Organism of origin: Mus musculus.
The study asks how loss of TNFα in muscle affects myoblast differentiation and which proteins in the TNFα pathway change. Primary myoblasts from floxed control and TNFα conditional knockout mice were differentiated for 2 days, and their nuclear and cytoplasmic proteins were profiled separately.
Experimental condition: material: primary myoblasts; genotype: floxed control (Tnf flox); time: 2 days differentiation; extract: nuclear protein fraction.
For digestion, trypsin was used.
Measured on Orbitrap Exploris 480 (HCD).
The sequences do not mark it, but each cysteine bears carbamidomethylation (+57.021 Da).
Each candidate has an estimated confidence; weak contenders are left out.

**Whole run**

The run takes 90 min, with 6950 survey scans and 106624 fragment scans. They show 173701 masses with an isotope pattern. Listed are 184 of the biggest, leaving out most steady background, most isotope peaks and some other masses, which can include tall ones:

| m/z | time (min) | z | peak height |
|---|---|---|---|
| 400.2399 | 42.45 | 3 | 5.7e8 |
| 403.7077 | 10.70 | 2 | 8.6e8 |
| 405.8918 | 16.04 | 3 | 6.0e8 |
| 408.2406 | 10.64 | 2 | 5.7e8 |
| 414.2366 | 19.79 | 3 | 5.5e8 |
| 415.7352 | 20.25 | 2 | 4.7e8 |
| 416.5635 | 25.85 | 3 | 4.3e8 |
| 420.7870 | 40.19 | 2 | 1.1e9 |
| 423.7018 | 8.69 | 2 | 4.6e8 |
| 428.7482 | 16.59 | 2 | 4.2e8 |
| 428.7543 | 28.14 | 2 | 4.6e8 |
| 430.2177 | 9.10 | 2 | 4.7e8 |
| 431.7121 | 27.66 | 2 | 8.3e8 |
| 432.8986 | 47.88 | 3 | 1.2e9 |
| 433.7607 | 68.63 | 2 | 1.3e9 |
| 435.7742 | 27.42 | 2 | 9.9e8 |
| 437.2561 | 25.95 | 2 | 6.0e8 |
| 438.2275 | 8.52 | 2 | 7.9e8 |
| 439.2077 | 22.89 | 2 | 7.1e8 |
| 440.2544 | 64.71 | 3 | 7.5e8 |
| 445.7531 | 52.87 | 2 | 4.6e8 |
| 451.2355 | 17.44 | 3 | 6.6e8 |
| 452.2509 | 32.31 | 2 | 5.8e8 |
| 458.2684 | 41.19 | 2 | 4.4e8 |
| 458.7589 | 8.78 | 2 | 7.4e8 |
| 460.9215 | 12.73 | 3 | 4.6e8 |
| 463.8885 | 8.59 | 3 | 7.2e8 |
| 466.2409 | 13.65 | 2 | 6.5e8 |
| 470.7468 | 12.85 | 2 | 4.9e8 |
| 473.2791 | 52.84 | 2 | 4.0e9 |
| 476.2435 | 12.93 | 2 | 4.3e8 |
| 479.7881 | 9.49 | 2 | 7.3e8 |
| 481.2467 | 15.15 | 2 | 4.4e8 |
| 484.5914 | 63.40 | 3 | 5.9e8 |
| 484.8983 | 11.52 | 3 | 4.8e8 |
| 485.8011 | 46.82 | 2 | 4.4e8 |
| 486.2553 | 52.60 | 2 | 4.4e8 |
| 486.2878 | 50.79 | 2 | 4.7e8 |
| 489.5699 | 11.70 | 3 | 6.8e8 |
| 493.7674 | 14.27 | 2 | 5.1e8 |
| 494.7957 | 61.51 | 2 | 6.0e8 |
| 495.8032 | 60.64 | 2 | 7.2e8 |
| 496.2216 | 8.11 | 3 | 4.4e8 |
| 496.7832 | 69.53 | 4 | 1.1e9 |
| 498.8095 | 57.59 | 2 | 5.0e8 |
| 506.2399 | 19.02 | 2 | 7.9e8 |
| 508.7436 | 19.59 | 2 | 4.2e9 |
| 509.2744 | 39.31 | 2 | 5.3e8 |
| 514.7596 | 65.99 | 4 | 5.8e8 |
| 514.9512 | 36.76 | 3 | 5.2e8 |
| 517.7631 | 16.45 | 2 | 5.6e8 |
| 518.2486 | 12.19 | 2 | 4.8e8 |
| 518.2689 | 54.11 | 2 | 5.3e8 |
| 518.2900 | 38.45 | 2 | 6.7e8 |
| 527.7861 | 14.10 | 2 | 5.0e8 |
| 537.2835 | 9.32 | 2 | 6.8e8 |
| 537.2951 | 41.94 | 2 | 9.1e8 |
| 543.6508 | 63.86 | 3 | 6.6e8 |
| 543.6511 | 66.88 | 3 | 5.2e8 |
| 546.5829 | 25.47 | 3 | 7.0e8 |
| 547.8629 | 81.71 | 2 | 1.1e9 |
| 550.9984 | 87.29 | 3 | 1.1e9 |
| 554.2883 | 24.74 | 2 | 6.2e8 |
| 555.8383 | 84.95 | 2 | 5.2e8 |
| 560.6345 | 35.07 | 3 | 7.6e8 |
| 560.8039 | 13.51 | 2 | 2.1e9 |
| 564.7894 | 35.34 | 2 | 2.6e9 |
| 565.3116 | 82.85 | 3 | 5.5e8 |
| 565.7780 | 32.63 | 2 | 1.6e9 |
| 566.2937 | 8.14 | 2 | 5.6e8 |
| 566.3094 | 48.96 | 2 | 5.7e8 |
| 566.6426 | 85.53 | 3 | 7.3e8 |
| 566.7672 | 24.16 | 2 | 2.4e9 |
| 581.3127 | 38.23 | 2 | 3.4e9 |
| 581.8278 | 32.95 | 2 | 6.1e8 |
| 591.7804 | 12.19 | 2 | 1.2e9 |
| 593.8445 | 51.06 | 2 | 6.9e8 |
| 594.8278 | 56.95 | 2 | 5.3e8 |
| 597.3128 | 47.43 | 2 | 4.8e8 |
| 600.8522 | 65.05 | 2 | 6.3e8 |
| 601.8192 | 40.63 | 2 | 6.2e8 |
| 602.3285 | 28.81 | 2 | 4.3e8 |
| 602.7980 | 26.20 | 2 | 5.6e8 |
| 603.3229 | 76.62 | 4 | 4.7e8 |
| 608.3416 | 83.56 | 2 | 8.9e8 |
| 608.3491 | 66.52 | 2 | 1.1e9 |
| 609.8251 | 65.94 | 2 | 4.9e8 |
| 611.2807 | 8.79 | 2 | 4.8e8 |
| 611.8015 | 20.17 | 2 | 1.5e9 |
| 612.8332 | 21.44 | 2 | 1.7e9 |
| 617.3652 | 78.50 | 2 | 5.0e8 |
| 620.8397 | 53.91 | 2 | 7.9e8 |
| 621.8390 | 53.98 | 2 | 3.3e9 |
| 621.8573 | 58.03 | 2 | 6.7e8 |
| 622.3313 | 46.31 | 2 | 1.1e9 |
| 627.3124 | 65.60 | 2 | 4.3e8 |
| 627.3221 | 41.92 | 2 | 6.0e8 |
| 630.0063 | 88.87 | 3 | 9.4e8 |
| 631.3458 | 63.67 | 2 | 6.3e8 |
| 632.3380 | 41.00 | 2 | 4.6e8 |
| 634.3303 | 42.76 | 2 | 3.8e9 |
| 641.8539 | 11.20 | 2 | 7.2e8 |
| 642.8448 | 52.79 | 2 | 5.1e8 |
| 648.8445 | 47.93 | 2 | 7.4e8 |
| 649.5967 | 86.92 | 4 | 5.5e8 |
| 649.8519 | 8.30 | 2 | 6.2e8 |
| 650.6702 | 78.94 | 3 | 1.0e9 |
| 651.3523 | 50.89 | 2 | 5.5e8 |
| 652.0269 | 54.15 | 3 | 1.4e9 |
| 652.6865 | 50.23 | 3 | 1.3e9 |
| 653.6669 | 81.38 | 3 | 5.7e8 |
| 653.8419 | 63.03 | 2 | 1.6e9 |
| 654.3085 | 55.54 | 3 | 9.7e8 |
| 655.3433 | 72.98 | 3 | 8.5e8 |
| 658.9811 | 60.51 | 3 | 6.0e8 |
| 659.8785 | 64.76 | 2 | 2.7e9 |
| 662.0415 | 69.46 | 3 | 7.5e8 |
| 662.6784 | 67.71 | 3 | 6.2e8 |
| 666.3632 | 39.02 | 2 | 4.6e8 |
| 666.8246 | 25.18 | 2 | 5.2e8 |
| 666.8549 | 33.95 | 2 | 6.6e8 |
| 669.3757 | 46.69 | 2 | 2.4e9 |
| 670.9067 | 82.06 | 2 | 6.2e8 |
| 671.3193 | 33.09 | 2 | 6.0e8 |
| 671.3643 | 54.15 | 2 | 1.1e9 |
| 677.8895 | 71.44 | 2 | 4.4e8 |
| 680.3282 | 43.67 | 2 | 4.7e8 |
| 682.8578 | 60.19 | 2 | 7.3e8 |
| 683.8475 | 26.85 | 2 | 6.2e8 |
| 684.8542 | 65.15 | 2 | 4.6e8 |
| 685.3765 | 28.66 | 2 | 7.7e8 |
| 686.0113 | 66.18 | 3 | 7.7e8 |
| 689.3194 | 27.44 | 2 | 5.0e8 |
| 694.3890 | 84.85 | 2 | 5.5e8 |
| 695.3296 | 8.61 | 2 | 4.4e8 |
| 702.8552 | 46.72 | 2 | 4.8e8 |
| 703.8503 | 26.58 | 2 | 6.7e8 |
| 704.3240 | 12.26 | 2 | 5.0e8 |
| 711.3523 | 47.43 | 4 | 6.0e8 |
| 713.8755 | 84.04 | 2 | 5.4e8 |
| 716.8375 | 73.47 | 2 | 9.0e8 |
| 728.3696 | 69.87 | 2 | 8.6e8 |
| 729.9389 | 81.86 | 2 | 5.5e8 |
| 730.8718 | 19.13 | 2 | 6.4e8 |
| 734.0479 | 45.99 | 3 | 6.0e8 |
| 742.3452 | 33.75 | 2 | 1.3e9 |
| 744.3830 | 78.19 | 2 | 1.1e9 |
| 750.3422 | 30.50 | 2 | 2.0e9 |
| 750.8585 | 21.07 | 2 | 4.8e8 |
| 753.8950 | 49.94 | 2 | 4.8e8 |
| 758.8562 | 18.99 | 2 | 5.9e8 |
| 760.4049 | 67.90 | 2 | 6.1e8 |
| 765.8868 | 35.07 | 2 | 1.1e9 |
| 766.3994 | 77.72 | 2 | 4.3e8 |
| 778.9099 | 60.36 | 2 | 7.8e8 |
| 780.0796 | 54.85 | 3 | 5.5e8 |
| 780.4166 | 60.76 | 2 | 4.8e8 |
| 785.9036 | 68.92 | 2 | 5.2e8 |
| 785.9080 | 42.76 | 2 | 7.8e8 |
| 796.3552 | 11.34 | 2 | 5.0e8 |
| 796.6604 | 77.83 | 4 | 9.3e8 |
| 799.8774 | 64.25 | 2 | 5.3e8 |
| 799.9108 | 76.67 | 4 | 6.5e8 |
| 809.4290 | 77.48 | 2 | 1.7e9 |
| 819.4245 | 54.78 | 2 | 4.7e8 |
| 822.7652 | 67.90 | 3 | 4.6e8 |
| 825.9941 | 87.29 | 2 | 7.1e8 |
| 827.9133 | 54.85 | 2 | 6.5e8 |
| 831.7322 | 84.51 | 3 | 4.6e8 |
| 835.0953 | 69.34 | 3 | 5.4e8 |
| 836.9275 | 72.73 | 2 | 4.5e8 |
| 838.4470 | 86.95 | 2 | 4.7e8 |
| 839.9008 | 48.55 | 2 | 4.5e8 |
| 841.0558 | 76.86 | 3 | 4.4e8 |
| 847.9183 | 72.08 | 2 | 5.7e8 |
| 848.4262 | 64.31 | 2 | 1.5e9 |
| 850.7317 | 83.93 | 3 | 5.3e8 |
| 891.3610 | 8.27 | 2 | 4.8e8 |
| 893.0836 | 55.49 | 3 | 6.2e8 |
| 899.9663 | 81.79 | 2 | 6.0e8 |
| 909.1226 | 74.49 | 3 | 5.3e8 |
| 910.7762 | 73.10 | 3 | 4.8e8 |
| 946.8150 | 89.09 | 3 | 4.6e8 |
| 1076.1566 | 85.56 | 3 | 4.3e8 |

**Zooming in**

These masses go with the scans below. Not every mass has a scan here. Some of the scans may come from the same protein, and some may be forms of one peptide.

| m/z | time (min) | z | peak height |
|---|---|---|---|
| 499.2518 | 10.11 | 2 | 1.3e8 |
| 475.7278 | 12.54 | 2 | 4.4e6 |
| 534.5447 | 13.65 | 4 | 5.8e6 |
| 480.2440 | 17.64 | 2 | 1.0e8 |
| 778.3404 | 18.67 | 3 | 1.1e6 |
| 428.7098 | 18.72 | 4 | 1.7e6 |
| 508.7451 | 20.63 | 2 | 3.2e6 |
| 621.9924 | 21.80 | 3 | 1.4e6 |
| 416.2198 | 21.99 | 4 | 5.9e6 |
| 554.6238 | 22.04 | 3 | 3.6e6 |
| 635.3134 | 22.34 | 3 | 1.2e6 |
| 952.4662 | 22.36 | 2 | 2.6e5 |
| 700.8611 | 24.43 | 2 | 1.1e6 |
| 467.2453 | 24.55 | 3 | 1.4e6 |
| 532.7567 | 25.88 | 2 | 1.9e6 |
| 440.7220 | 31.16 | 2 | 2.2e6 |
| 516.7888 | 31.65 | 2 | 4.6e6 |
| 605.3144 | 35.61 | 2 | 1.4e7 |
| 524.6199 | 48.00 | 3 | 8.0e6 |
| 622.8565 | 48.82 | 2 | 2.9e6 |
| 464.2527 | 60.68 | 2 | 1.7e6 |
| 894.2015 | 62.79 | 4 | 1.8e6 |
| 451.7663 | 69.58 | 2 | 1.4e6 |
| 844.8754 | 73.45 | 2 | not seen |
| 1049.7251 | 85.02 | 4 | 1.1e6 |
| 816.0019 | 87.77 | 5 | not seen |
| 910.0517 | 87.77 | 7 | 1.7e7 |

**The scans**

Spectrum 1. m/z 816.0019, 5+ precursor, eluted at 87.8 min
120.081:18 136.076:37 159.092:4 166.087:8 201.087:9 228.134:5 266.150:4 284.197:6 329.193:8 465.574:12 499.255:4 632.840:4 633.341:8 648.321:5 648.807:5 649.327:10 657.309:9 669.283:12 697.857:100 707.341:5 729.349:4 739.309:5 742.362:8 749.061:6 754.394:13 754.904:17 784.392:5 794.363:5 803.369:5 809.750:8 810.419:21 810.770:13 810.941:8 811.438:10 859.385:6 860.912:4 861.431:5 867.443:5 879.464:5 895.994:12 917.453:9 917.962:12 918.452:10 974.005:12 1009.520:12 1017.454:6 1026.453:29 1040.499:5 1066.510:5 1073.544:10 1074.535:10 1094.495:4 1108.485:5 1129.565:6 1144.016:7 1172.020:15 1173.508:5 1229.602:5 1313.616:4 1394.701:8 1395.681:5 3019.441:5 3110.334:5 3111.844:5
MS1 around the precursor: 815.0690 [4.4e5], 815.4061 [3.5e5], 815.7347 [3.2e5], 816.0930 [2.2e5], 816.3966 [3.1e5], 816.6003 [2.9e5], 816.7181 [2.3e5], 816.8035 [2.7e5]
Marked peaks:
m/z 329.19: y3
m/z 803.37: y7
m/z 1129.57: y10
m/z 649.33: y12^2
m/z 1394.70: y13
m/z 697.86: y13^2
m/z 465.57: y13^3
m/z 754.39: y14^2
m/z 810.94: y15^2
m/z 895.99: y17^2
m/z 739.31: b6
m/z 1026.45: b17^2
m/z 1172.02: b20^2
m/z 794.36: b13-H2O^2
m/z 859.39: b14-NH3^2
m/z 1017.45: b17-H2O^2
m/z 266.15: int(PPA)
m/z 284.20: int(GLI)
m/z 120.08: imm(F)
m/z 136.08: imm(Y)
m/z 159.09: imm(W)
m/z 811.44: y15^2 13C
Assignment: (pyro)-QHEDFVWLHDTLTETTDYAGLIIPPAPTKPDFDGPR (90%)

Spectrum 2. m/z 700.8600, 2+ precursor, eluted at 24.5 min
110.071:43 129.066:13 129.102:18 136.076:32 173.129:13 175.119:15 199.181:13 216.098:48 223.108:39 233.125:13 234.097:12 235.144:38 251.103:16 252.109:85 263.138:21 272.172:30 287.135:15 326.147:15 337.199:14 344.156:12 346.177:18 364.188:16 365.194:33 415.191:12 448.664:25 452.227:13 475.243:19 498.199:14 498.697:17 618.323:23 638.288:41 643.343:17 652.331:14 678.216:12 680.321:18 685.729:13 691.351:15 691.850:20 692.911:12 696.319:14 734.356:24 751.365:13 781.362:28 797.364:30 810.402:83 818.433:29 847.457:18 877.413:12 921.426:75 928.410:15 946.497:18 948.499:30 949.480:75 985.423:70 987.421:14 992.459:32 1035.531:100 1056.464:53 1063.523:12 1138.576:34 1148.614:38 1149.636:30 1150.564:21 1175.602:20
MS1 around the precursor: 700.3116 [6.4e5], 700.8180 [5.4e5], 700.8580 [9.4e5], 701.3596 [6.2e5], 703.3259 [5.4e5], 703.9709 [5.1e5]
Marked peaks:
m/z 175.12: y1
m/z 847.46: y7
m/z 948.50: y8
m/z 1035.53: y9
m/z 1148.61: y10
m/z 643.34: y11^2
m/z 252.11: b3
m/z 365.19: b4
m/z 452.23: b5
m/z 234.10: b3-H2O
m/z 337.20: a4
m/z 691.35: p-H2O^2
m/z 691.85: p-NH3^2
m/z 110.07: imm(H)
Assignment: GGHLSTLSTEEIR at M+1 (90%)

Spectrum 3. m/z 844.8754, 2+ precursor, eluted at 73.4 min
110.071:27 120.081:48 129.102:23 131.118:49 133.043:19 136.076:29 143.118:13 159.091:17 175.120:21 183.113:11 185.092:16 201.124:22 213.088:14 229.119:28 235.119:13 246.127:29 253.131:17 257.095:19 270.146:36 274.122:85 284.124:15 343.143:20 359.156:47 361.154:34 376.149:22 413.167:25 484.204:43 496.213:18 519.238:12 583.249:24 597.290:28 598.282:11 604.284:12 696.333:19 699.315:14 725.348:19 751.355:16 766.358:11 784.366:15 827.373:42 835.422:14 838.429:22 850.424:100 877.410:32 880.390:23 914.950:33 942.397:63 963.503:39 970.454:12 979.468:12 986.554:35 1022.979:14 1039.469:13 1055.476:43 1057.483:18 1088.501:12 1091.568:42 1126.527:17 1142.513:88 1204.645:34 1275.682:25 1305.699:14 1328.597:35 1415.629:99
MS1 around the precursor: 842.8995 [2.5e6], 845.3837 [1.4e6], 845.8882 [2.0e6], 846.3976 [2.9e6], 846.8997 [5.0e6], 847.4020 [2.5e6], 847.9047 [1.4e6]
Marked peaks:
m/z 359.16: y3
m/z 496.21: y4
m/z 583.25: y5
m/z 696.33: y6
m/z 827.37: y7
m/z 942.40: y8
m/z 1055.48: y9
m/z 1142.51: y10
m/z 1328.60: y11
m/z 1415.63: y12
m/z 274.12: b2
m/z 361.15: b3
m/z 519.24: y9-H2O^2
m/z 699.32: y12-H2O^2
m/z 343.14: b3-H2O
m/z 1088.50: b9-H2O
m/z 246.13: a2
m/z 110.07: imm(H)
m/z 133.04: imm(C(cam))
m/z 159.09: imm(W)
Assignment: ICSWSLDMLSHPQD (99%)

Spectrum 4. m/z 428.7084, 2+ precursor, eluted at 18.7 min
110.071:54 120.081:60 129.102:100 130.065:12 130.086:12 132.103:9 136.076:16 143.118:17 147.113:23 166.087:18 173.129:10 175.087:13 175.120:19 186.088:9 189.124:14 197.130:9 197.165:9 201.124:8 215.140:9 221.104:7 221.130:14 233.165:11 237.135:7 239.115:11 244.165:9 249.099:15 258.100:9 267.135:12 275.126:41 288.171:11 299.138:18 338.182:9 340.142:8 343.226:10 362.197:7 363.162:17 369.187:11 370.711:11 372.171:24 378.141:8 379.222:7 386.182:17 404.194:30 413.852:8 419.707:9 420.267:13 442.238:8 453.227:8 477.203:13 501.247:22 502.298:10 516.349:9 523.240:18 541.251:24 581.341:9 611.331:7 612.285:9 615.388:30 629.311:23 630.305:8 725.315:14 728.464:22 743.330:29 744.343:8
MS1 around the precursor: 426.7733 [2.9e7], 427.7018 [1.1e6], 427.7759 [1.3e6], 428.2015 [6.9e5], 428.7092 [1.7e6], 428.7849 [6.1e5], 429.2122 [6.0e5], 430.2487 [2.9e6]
Marked peaks: none
Assignment: no confident match

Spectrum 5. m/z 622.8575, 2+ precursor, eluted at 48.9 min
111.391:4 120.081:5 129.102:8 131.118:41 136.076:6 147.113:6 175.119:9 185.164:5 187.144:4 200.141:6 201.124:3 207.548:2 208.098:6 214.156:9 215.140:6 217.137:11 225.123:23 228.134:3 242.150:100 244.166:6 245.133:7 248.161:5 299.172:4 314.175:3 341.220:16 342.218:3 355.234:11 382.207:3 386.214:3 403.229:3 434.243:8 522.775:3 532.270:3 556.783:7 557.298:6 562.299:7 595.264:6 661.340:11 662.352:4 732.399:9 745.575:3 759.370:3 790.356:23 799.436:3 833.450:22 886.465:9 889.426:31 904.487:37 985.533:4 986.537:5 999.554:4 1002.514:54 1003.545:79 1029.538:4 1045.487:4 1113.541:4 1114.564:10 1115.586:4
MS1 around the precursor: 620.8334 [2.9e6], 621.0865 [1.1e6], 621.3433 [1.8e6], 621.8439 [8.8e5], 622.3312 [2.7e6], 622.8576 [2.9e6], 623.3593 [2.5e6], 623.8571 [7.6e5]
Marked peaks:
m/z 147.11: y1
m/z 248.16: y2
m/z 434.24: y3
m/z 562.30: y4
m/z 732.40: y6
m/z 833.45: y7
m/z 904.49: y8
m/z 1003.55: y9
m/z 242.15: b2
m/z 341.22: b3
m/z 129.10: y1-H2O
m/z 886.47: y8-H2O
m/z 985.53: y9-H2O
m/z 986.54: y9-NH3
m/z 557.30: y10-H2O^2
m/z 225.12: b2-NH3
m/z 214.16: a2
m/z 200.14: int(QV-CO)
m/z 228.13: int(QV)
m/z 299.17: int(QVA)
Assignment: LQVATAVQWTK (99%)
Looks chimeric with: IQLVEEELDR [z=2] - y1 175.12, b3 355.23, y3 403.23, y4 532.27, y6 790.36, y7 889.43, y8 1002.51

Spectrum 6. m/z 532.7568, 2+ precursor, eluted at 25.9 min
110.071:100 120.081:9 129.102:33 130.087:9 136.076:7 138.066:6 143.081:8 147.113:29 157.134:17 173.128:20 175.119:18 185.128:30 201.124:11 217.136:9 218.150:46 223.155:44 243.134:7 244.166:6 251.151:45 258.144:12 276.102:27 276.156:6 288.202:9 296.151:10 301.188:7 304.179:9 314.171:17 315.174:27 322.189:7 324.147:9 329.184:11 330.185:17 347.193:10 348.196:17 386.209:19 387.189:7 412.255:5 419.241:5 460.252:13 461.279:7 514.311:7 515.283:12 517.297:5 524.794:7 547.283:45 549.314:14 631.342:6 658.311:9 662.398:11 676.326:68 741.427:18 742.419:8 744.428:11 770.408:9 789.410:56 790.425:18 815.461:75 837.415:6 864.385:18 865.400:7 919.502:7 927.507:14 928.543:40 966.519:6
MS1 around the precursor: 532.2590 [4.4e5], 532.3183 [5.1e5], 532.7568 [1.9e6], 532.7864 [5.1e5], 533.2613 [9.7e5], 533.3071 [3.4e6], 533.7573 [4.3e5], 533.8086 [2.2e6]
Marked peaks:
m/z 175.12: y1
m/z 460.25: y4
m/z 547.28: y5
m/z 676.33: y6
m/z 789.41: y7
m/z 276.10: b3
m/z 658.31: y6-H2O
m/z 258.14: int(SGI)
m/z 387.19: int(LESG)
Assignment: SGMLESGIDR (99%)
Looks chimeric with: HLALNLQEK [z=2] - y1 147.11, b2 251.15, y2 276.16, b3 322.19, y4 517.30, b5 549.31, y5 631.34, b6 662.40, y6 744.43, y7 815.46, b8 919.50, y8 928.54

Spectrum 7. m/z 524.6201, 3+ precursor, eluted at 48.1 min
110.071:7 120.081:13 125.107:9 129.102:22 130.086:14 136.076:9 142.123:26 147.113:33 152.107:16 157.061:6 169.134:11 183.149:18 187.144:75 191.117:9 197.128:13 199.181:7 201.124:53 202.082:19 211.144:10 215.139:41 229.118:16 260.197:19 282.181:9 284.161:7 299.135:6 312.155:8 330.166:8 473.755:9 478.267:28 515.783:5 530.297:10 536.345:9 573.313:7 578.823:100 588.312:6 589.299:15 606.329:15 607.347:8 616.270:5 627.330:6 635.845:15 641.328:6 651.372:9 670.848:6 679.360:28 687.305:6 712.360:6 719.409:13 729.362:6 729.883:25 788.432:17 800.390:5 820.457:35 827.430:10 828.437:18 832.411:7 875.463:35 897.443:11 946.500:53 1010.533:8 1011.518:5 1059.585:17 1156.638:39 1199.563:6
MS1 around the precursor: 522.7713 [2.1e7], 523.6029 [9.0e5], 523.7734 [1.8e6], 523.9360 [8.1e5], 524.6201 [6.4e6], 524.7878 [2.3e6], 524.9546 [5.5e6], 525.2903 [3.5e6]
Marked peaks:
m/z 147.11: y1
m/z 260.20: y2
m/z 187.14: y3^2
m/z 536.35: y4
m/z 651.37: y5
m/z 788.43: y6
m/z 875.46: y7
m/z 946.50: y8
m/z 473.76: y8^2
m/z 1059.59: y9
m/z 530.30: y9^2
m/z 1156.64: y10
m/z 578.82: y10^2
m/z 635.85: y11^2
m/z 679.36: y12^2
m/z 729.88: y13^2
m/z 215.14: b2
m/z 1199.56: b11
m/z 129.10: y1-H2O
m/z 130.09: y1-NH3
m/z 627.33: y11-NH3^2
m/z 670.85: y12-NH3^2
m/z 197.13: b2-H2O
m/z 284.16: b3-H2O
m/z 183.15: int(PL-CO)
m/z 202.08: int(SN)
m/z 211.14: int(PL)
m/z 282.18: int(PLA)
m/z 299.14: int(SNP)
m/z 110.07: imm(H)
m/z 136.08: imm(Y)
Assignment: LTSNPLASHDYILK (99%)
Looks chimeric with: DLTIQPSFK [z=2] - b2 229.12, b3 330.17, y4 478.27, y5 606.33, y6 719.41, y7 820.46

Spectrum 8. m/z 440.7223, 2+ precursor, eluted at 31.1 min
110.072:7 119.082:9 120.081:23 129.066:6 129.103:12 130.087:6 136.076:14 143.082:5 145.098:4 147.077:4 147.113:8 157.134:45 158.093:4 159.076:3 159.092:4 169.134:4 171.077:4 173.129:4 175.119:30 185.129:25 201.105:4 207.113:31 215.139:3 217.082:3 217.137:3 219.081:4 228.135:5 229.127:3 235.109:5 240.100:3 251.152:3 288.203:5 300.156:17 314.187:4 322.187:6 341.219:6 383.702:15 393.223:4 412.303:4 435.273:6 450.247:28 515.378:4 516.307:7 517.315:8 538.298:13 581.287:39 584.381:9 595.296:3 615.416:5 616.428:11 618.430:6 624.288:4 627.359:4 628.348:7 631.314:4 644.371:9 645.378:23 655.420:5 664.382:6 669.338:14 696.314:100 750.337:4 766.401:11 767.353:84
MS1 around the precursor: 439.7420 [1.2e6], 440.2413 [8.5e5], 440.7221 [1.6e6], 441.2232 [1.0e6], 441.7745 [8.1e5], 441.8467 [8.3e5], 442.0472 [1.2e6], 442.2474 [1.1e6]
Marked peaks:
m/z 175.12: y1
m/z 393.22: y3
m/z 450.25: y4
m/z 581.29: y5
m/z 696.31: y6
m/z 767.35: y7
m/z 185.13: b2
m/z 300.16: b3
m/z 158.09: y1-NH3
m/z 229.13: y2-NH3
m/z 157.13: a2
m/z 120.08: imm(F)
Assignment: IADMGFAR (99%)

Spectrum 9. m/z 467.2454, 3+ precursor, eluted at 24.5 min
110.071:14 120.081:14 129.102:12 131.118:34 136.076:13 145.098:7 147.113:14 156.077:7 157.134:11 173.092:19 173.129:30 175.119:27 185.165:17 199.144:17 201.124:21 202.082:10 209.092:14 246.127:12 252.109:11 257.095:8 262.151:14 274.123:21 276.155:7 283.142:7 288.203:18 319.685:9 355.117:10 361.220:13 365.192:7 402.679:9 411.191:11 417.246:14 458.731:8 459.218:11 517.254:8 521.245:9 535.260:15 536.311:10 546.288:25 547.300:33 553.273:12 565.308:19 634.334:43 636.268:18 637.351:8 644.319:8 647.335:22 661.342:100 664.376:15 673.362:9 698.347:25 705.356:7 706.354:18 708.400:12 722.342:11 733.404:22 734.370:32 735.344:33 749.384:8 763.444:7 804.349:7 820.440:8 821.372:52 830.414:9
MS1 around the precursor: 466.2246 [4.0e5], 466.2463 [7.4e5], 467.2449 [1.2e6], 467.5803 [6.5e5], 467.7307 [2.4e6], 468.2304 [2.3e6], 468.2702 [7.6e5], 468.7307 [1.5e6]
Marked peaks:
m/z 175.12: y1
m/z 288.20: y2
m/z 417.25: y3
m/z 546.29: y4
m/z 647.34: y5
m/z 734.37: y6
m/z 252.11: b3
m/z 365.19: b4
m/z 553.27: b6
m/z 634.33: y11-H2O^2
m/z 535.26: b6-H2O
m/z 110.07: imm(H)
Assignment: GGHLSTLSTEEIR (99%)
Looks chimeric with: LCNWVSR [z=2] - y2 262.15, b2 274.12, y3 361.22, y4 547.30, y5 661.34, y6 821.37

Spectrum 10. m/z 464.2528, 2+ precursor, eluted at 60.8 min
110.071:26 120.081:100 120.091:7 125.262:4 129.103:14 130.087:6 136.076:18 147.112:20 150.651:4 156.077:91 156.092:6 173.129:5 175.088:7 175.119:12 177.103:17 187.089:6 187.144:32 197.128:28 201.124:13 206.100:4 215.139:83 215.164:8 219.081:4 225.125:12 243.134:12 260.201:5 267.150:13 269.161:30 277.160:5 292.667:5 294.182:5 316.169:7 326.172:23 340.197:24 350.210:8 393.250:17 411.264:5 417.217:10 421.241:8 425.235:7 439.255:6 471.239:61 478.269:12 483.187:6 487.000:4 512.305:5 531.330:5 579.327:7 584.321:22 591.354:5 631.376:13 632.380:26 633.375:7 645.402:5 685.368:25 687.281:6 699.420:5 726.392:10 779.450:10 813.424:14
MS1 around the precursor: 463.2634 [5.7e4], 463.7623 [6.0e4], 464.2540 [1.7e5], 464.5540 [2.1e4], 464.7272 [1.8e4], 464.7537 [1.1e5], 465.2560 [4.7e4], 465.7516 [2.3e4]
Marked peaks:
m/z 156.08: y1
m/z 269.16: y2
m/z 340.20: y3
m/z 471.24: y4
m/z 584.32: y5
m/z 292.67: y5^2
m/z 685.37: y6
m/z 243.13: b2
m/z 225.13: b2-H2O
m/z 326.17: b3-H2O
m/z 439.26: b4-H2O
m/z 215.14: a2
m/z 316.17: int(LMA)
m/z 417.22: int(TLMA)
m/z 110.07: imm(H)
Assignment: ELTLMALH (99%)

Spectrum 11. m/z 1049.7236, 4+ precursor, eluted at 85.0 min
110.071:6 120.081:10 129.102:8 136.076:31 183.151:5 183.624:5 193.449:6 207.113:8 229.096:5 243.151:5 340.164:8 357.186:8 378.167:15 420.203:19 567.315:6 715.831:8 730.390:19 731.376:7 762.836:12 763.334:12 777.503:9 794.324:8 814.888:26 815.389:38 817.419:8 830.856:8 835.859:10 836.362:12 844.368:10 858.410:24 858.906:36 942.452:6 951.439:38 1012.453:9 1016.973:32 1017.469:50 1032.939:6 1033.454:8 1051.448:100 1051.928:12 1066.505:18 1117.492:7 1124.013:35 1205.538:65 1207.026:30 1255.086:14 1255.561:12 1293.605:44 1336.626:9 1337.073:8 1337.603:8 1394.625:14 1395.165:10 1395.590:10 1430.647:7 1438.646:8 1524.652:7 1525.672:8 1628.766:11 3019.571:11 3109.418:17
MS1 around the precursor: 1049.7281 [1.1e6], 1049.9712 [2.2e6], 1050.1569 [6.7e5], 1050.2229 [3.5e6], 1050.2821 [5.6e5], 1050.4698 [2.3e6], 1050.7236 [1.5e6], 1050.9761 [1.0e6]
Marked peaks:
m/z 420.20: y4
m/z 794.32: y7
m/z 1012.45: y9
m/z 1293.61: y12
m/z 1430.65: y13
m/z 715.83: y13^2
m/z 1628.77: y15
m/z 814.89: y15^2
m/z 858.41: y16^2
m/z 951.44: y17^2
m/z 1016.97: y18^2
m/z 1066.51: y19^2
m/z 1124.01: y20^2
m/z 1205.54: y21^2
m/z 1255.09: y22^2
m/z 1336.63: y23^2
m/z 229.10: b2
m/z 357.19: b3
m/z 567.32: b5
m/z 730.39: b6
m/z 817.42: b7
m/z 1524.65: b13
m/z 762.84: b13^2
m/z 844.37: b14^2
m/z 1032.94: b17^2
m/z 942.45: y17-H2O^2
m/z 340.16: b3-NH3
m/z 835.86: b14-NH3^2
m/z 378.17: int(DYV)
m/z 110.07: imm(H)
m/z 120.08: imm(F)
m/z 136.08: imm(Y)
m/z 763.33: b13^2 13C
m/z 815.39: y15^2 13C
m/z 836.36: b14-NH3^2 13C
m/z 858.91: y16^2 13C
m/z 1017.47: y18^2 13C
Assignment: NNKPLYSFEDNSDYVYDVMWSPTHPALFACVDGMGR (99%)

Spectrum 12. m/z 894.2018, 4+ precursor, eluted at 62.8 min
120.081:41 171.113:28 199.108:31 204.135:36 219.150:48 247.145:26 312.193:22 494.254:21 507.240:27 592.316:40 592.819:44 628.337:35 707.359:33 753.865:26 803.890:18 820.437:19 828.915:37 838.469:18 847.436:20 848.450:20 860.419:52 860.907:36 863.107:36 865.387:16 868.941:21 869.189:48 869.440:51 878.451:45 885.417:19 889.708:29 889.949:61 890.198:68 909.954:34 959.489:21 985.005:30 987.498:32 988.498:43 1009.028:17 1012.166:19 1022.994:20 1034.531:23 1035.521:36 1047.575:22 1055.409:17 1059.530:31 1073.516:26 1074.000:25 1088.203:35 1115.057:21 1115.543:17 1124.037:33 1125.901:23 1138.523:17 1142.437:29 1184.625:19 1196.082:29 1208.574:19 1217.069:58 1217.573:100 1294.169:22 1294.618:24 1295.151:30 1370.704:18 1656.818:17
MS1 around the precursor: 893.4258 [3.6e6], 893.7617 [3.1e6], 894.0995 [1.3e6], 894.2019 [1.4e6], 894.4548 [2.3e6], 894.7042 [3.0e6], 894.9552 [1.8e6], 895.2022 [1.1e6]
Marked peaks:
m/z 204.14: y2
m/z 507.24: y5
m/z 707.36: y7
m/z 820.44: y8
m/z 1047.58: y10
m/z 1184.63: y11
m/z 592.82: y11^2
m/z 628.34: y12^2
m/z 1370.70: y13
m/z 1656.82: y16
m/z 828.92: y16^2
m/z 878.45: y17^2
m/z 985.01: y19^2
m/z 1034.53: y20^2
m/z 1196.08: y22^2
m/z 863.11: y24^3
m/z 1035.52: y29^3
m/z 1088.20: y31^3
m/z 1125.90: y32^3
m/z 868.94: y33^4
m/z 199.11: b2
m/z 312.19: b3
m/z 987.50: b10
m/z 494.25: b10^2
m/z 592.32: b12^2
m/z 753.87: b14^2
m/z 860.42: b16^2
m/z 909.95: b17^2
m/z 959.49: b18^2
m/z 869.44: y17-H2O^2
m/z 171.11: a2
m/z 889.71: p-H2O^4
m/z 889.95: p-NH3^4
m/z 869.19: y33^4 13C
m/z 890.20: p-NH3^4 13C
Assignment: TPLSAAAHTHPVYCVNVVGTQN(deam)AHNLISISTDGK (95%)

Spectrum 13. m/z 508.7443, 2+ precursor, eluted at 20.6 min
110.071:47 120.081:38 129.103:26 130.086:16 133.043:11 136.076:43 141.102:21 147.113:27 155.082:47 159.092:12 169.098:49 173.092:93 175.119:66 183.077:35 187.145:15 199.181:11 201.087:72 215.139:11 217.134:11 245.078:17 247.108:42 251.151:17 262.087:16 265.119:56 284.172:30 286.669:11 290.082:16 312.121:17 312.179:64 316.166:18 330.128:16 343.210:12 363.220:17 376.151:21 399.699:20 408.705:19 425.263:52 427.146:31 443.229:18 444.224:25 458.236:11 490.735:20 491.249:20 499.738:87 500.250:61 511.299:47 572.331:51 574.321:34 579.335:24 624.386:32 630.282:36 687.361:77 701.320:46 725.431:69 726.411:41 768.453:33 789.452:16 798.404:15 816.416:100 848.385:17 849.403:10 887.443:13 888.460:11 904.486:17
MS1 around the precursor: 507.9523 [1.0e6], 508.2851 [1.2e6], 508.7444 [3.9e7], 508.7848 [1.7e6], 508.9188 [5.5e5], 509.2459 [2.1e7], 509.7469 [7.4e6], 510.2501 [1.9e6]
Marked peaks:
m/z 175.12: y1
m/z 312.18: y2
m/z 425.26: y3
m/z 579.34: y5
m/z 726.41: y6
m/z 290.08: b2
m/z 133.04: a1
m/z 262.09: a2
m/z 110.07: imm(H)
m/z 120.08: imm(F)
Assignment: CEFGPLHR at M+1 (98%)

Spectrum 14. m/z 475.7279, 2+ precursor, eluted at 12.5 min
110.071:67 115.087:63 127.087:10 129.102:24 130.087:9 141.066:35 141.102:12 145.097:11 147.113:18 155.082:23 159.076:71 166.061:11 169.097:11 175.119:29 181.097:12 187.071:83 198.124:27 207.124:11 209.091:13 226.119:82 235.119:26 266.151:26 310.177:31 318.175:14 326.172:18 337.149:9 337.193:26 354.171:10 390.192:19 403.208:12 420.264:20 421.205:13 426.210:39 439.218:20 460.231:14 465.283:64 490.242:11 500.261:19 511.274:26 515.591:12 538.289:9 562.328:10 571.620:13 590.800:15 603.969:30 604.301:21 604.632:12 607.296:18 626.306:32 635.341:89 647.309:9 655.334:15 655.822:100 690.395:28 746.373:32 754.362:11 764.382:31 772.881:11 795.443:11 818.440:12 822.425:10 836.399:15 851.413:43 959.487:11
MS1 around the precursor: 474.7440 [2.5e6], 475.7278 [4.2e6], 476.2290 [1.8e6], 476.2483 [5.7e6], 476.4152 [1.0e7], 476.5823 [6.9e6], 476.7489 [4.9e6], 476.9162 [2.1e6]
Marked peaks:
m/z 147.11: y1
m/z 310.18: y2
m/z 439.22: y3
m/z 538.29: y4
m/z 635.34: y5
m/z 318.18: y5^2
m/z 764.38: y6
m/z 187.07: b2
m/z 129.10: y1-H2O
m/z 130.09: y1-NH3
m/z 421.21: y3-H2O
m/z 746.37: y6-H2O
m/z 159.08: a2
m/z 326.17: int(EPV)
Assignment: GEEPVEYK (99%)

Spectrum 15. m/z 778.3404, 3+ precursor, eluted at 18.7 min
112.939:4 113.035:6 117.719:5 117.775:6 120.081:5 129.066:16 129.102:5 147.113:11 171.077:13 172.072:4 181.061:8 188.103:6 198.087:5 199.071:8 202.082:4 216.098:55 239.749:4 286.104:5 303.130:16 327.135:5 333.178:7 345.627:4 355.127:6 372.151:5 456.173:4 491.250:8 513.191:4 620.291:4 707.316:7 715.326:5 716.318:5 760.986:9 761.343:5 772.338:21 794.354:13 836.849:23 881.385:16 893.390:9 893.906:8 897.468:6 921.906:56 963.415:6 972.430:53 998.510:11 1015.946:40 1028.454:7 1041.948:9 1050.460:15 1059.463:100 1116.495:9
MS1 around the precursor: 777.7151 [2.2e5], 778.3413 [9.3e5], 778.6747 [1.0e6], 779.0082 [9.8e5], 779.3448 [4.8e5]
Marked peaks:
m/z 147.11: y1
m/z 333.18: y3
m/z 491.25: y5
m/z 620.29: y6
m/z 707.32: y7
m/z 794.35: y8
m/z 881.39: y9
m/z 1028.45: y10
m/z 772.34: y14^2
m/z 836.85: y15^2
m/z 893.39: y16^2
m/z 921.91: y17^2
m/z 972.43: y18^2
m/z 1015.95: y19^2
m/z 1059.46: y20^2
m/z 1116.50: y21^2
m/z 216.10: b2
m/z 303.13: b3
m/z 129.10: y1-H2O
m/z 963.42: y18-H2O^2
m/z 1050.46: y20-H2O^2
m/z 198.09: b2-H2O
m/z 199.07: b2-NH3
m/z 286.10: b3-NH3
m/z 372.15: b4-H2O
m/z 188.10: a2
m/z 202.08: int(NS)
m/z 120.08: imm(F)
Assignment: TNSSTGLEDRDEFSSSEGTGEK (99%)

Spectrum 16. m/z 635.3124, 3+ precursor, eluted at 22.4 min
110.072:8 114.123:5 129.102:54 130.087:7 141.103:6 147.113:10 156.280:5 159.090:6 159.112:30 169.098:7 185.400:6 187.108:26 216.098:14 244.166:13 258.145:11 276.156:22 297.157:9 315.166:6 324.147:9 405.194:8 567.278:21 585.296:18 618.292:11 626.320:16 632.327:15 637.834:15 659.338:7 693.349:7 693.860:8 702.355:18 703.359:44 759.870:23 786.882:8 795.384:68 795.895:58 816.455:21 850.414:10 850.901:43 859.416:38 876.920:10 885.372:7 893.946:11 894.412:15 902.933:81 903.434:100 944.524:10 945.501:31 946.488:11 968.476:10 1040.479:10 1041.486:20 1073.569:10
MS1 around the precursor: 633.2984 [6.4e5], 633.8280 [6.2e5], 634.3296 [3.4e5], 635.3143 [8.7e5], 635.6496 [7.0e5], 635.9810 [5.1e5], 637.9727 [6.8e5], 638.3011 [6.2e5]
Marked peaks:
m/z 147.11: y1
m/z 276.16: y2
m/z 405.19: y3
m/z 632.33: y5
m/z 703.36: y6
m/z 816.46: y7
m/z 945.50: y8
m/z 1073.57: y9
m/z 637.83: y11^2
m/z 702.36: y12^2
m/z 759.87: y13^2
m/z 795.38: y14^2
m/z 859.42: y15^2
m/z 902.93: y16^2
m/z 187.11: b2
m/z 315.17: b3
m/z 129.10: y1-H2O
m/z 130.09: y1-NH3
m/z 258.15: y2-H2O
m/z 693.35: y12-H2O^2
m/z 786.88: y14-NH3^2
m/z 850.41: y15-H2O^2
m/z 850.90: y15-NH3^2
m/z 894.41: y16-NH3^2
m/z 169.10: b2-H2O
m/z 297.16: b3-H2O
m/z 159.11: a2
m/z 216.10: int(SQ)
m/z 903.43: y16^2 13C
Assignment: VSQADESNKEIANLEEK (99%)

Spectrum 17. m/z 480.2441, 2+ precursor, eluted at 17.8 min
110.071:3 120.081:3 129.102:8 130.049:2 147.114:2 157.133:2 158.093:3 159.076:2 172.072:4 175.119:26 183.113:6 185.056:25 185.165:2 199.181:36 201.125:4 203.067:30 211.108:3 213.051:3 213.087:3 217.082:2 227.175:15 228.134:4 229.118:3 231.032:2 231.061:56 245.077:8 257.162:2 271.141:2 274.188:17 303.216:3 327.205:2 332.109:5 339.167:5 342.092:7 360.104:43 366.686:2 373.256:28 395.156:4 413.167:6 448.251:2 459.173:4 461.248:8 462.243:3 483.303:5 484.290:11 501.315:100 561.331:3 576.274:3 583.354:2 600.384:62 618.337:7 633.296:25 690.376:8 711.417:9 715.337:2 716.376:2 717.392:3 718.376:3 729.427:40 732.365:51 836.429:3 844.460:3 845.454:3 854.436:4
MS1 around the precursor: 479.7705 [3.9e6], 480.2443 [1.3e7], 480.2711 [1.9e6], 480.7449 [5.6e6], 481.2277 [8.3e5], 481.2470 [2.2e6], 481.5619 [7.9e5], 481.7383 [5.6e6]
Marked peaks:
m/z 175.12: y1
m/z 274.19: y2
m/z 373.26: y3
m/z 501.32: y4
m/z 600.38: y5
m/z 729.43: y6
m/z 844.46: y7
m/z 231.06: b2
m/z 360.10: b3
m/z 459.17: b4
m/z 158.09: y1-NH3
m/z 257.16: y2-NH3
m/z 483.30: y4-H2O
m/z 484.29: y4-NH3
m/z 583.35: y5-NH3
m/z 711.42: y6-H2O
m/z 213.05: b2-H2O
m/z 342.09: b3-H2O
m/z 203.07: a2
m/z 332.11: a3
m/z 201.13: int(EV-CO)
m/z 211.11: int(EV-H2O)
m/z 217.08: int(DE-CO)
m/z 228.13: int(VQ)
m/z 229.12: int(EV)
m/z 245.08: int(DE)
m/z 327.21: int(VQV)
Assignment: DDEVQVVR (99%)

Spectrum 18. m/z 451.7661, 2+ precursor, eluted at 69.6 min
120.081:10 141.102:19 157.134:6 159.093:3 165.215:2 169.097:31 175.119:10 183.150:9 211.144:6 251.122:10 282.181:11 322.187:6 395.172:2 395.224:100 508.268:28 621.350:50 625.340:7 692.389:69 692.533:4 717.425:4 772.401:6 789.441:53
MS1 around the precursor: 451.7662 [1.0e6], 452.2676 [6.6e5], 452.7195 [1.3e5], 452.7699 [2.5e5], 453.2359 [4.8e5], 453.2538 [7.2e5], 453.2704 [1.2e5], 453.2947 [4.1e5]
Marked peaks:
m/z 175.12: y1
m/z 322.19: y2
m/z 508.27: y3
m/z 621.35: y4
m/z 692.39: y5
m/z 789.44: y6
m/z 395.22: y6^2
m/z 211.14: b2
m/z 282.18: b3
m/z 183.15: a2
m/z 141.10: int(PA-CO)
m/z 169.10: int(PA)
m/z 120.08: imm(F)
m/z 159.09: imm(W)
Assignment: IPAIWFR (99%)

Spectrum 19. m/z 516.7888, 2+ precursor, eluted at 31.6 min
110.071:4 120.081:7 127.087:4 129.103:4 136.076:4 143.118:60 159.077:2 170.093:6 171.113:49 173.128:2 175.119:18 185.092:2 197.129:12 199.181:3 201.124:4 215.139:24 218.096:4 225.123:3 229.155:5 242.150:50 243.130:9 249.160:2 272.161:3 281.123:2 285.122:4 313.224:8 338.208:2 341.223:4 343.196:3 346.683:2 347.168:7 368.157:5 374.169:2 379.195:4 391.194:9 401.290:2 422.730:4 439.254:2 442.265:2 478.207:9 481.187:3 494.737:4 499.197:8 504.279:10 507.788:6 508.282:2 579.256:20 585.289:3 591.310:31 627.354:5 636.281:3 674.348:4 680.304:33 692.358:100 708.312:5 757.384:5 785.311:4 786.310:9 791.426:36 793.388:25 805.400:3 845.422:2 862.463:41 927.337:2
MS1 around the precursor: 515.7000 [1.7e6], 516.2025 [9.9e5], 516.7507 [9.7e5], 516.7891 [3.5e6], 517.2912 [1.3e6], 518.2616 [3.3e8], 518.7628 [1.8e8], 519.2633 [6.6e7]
Marked peaks:
m/z 175.12: y1
m/z 391.19: y3
m/z 504.28: y4
m/z 591.31: y5
m/z 692.36: y6
m/z 346.68: y6^2
m/z 791.43: y7
m/z 862.46: y8
m/z 171.11: b2
m/z 242.15: b3
m/z 442.27: b5
m/z 374.17: y3-NH3
m/z 674.35: y6-H2O
m/z 422.73: y8-H2O^2
m/z 143.12: a2
m/z 507.79: p-H2O^2
m/z 173.13: int(VT-CO)
m/z 201.12: int(VT)
m/z 272.16: int(AVT)
Assignment: GLAVTSISER (99%)

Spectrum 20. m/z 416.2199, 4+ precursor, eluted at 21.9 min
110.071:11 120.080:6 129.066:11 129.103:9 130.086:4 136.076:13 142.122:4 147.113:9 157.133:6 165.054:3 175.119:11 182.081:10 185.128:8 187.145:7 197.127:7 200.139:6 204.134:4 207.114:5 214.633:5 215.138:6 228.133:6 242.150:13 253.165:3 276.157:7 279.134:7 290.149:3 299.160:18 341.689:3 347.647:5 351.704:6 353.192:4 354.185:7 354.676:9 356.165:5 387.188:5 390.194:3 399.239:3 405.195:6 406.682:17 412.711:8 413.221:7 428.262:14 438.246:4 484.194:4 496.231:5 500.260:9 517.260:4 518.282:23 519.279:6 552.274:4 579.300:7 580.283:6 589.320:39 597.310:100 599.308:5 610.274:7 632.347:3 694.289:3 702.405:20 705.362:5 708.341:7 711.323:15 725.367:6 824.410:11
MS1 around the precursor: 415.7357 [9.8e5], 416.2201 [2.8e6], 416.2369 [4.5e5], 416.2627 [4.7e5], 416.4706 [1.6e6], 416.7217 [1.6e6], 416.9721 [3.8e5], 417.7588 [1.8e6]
Marked peaks:
m/z 175.12: y1
m/z 413.22: y3
m/z 207.11: y3^2
m/z 500.26: y4
m/z 597.31: y5
m/z 299.16: y5^2
m/z 725.37: y6
m/z 215.14: b2
m/z 824.41: b7
m/z 412.71: b7^2
m/z 579.30: y5-H2O
m/z 580.28: y5-NH3
m/z 290.15: y5-H2O^2
m/z 708.34: y6-NH3
m/z 354.19: y6-H2O^2
m/z 354.68: y6-NH3^2
m/z 197.13: b2-H2O
m/z 187.15: a2
m/z 200.14: int(IN-CO)
m/z 228.13: int(IN)
m/z 242.15: int(LQ)
m/z 484.19: int(TNHM)
m/z 496.23: int(NHMI)
m/z 110.07: imm(H)
Assignment: LTNHMINLQPSHTR (95%)

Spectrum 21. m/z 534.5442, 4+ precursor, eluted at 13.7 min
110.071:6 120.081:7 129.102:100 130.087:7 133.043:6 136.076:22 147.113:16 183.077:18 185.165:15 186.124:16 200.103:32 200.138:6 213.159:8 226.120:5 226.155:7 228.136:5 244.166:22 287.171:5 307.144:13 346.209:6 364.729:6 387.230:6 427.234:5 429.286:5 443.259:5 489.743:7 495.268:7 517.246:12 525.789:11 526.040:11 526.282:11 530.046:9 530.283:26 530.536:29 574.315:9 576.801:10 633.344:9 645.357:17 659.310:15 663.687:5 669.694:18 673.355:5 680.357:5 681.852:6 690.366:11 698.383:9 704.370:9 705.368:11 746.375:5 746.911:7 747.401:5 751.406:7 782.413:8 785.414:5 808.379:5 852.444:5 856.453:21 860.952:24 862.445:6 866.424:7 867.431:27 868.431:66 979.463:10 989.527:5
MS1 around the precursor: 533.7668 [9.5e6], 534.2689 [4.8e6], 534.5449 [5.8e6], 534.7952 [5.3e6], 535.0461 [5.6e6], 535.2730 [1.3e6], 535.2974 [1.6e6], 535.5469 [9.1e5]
Marked peaks:
m/z 147.11: y1
m/z 244.17: y2
m/z 429.29: y4
m/z 645.36: y6
m/z 387.23: y7^2
m/z 989.53: y9
m/z 495.27: y9^2
m/z 576.80: y10^2
m/z 633.34: y11^2
m/z 690.37: y12^2
m/z 746.91: y13^2
m/z 860.95: y15^2
m/z 669.69: y18^3
m/z 287.17: b3
m/z 681.85: b12^2
m/z 663.69: b18^3
m/z 129.10: y1-H2O
m/z 130.09: y1-NH3
m/z 226.16: y2-H2O
m/z 852.44: y15-NH3^2
m/z 427.23: b8-NH3^2
m/z 530.05: p-H2O^4
m/z 530.28: p-NH3^4
m/z 136.08: imm(Y)
m/z 530.54: p-NH3^4 13C
Assignment: KTGKPMINLYTDKDTGKPK (99%)

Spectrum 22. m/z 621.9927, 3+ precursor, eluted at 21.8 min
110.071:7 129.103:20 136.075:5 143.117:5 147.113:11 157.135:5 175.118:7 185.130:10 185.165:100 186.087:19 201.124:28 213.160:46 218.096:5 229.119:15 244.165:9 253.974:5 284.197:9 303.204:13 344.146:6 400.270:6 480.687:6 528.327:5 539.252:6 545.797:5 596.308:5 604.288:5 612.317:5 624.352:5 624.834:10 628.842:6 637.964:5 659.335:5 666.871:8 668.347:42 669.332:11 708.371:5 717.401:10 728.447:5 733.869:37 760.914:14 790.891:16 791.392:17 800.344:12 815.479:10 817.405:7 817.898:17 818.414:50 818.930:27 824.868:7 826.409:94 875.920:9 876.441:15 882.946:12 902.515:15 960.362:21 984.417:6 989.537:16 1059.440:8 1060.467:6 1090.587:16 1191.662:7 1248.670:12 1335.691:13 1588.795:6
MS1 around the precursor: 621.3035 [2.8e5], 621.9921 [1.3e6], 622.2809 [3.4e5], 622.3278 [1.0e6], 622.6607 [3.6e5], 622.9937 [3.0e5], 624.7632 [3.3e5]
Marked peaks:
m/z 147.11: y1
m/z 244.17: y2
m/z 400.27: y3
m/z 528.33: y4
m/z 728.45: y6
m/z 815.48: y7
m/z 902.52: y8
m/z 989.54: y9
m/z 1090.59: y10
m/z 545.80: y10^2
m/z 1248.67: y12
m/z 624.83: y12^2
m/z 1335.69: y13
m/z 668.35: y13^2
m/z 733.87: y14^2
m/z 790.89: y15^2
m/z 826.41: y16^2
m/z 213.16: b2
m/z 284.20: b3
m/z 129.10: y1-H2O
m/z 659.34: y13-H2O^2
m/z 817.41: y16-H2O^2
m/z 817.90: y16-NH3^2
m/z 185.17: a2
m/z 186.09: int(AN)
m/z 201.12: int(SL)
m/z 791.39: y15^2 13C
Assignment: LVANMSGTTSSSSLQRPK (99%)

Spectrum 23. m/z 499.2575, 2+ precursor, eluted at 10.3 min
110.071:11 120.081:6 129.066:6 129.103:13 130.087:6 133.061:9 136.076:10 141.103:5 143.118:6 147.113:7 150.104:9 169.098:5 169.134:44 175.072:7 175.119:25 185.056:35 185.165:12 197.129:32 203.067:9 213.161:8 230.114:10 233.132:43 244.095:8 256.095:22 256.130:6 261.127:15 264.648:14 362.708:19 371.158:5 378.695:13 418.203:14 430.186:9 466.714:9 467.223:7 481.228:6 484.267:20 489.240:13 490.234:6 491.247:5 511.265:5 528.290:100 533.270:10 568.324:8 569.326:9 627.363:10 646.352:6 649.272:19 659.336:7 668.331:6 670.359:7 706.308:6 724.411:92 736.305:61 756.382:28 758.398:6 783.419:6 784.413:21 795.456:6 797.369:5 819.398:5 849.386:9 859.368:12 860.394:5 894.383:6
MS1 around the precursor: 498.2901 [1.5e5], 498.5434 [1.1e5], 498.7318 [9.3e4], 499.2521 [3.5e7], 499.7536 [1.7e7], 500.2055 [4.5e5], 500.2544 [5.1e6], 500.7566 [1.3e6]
Marked peaks:
m/z 175.12: y1
m/z 528.29: y4
m/z 264.65: y4^2
m/z 627.36: y5
m/z 724.41: y6
m/z 362.71: y6^2
m/z 795.46: y7
m/z 203.07: b2
m/z 371.16: b4
m/z 511.27: y4-NH3
m/z 256.13: y4-NH3^2
m/z 185.06: b2-H2O
m/z 256.10: b3-H2O
m/z 175.07: a2
Assignment: DSAPVPQQR (99%)

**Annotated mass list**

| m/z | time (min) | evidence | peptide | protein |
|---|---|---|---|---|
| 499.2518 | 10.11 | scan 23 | DSAPVPQQR | Bod1l |
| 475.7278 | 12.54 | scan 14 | GEEPVEYK | Itga5 |
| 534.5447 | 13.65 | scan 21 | KTGKPMINLYTDKDTGKPK | Taf15 |
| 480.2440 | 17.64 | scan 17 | DDEVQVVR | Rpl26 |
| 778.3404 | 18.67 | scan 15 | TNSSTGLEDRDEFSSSEGTGEK | Bod1l |
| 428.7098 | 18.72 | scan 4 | no label | - |
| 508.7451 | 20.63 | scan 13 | CEFGPLHR at M+1 | Itga5 |
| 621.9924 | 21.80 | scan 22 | LVANMSGTTSSSSLQRPK | Bod1l |
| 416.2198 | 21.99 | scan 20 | LTNHMINLQPSHTR | Mtnd4 |
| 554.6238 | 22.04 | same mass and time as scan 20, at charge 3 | LTNHMINLQPSHTR | Mtnd4 |
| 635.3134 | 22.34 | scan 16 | VSQADESNKEIANLEEK | Bod1l |
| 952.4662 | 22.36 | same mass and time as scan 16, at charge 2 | VSQADESNKEIANLEEK | Bod1l |
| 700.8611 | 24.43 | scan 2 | GGHLSTLSTEEIR at M+1 | Bod1l |
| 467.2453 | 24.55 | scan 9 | GGHLSTLSTEEIR | Bod1l |
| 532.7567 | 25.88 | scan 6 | SGMLESGIDR | Bod1l |
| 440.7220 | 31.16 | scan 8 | IADMGFAR | Cdk8 (or a close relative) |
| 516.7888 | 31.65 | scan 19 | GLAVTSISER | Bod1l |
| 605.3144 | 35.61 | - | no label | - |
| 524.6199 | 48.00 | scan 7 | LTSNPLASHDYILK | Ergic1 |
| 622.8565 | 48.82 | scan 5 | LQVATAVQWTK | Itga5 |
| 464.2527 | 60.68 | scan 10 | ELTLMALH | Mtnd4 |
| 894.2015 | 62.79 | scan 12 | TPLSAAAHTHPVYCVNVVGTQN(deam)AHNLISISTDGK | Dync1i2 |
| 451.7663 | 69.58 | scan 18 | IPAIWFR | Ergic1 |
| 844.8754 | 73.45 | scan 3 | ICSWSLDMLSHPQD | Dync1i2 |
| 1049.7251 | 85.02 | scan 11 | NNKPLYSFEDNSDYVYDVMWSPTHPALFACVDGMGR | Dync1i2 |
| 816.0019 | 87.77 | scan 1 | (pyro)-QHEDFVWLHDTLTETTDYAGLIIPPAPTKPDFDGPR | Snx5 |
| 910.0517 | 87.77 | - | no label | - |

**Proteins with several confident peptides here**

- Scans 2, 6, 9, 15, 16, 19, 22 and 23: 7 peptides of Biorientation of chromosomes in cell division protein 1-like 1 (Bod1l, E9Q6J5). These scans cover residues 122-131, 1082-1099, 1181-1190, 1469-1477, 2057-2069, 2764-2785 and 2848-2864 of its 3032 residues.
- Scans 3, 11 and 12: 3 peptides of Cytoplasmic dynein 1 intermediate chain 2 (Dync1i2, O88487). These scans cover residues 347-394 and 487-522 of its 612 residues.
- Scans 5, 13 and 14: 3 peptides of Integrin alpha-5 (Itga5, P11688). These scans cover residues 133-140, 925-932 and 984-994 of its 1053 residues.
- Scans 7 and 18: 2 peptides of Endoplasmic reticulum-Golgi intermediate compartment protein 1 (Ergic1, Q9DC16). These scans cover residues 177-190 and 226-232 of its 290 residues.
- Scans 10 and 20: 2 peptides of NADH-ubiquinone oxidoreductase chain 4 (Mtnd4, P03911). These scans cover residues 419-440 of its 459 residues.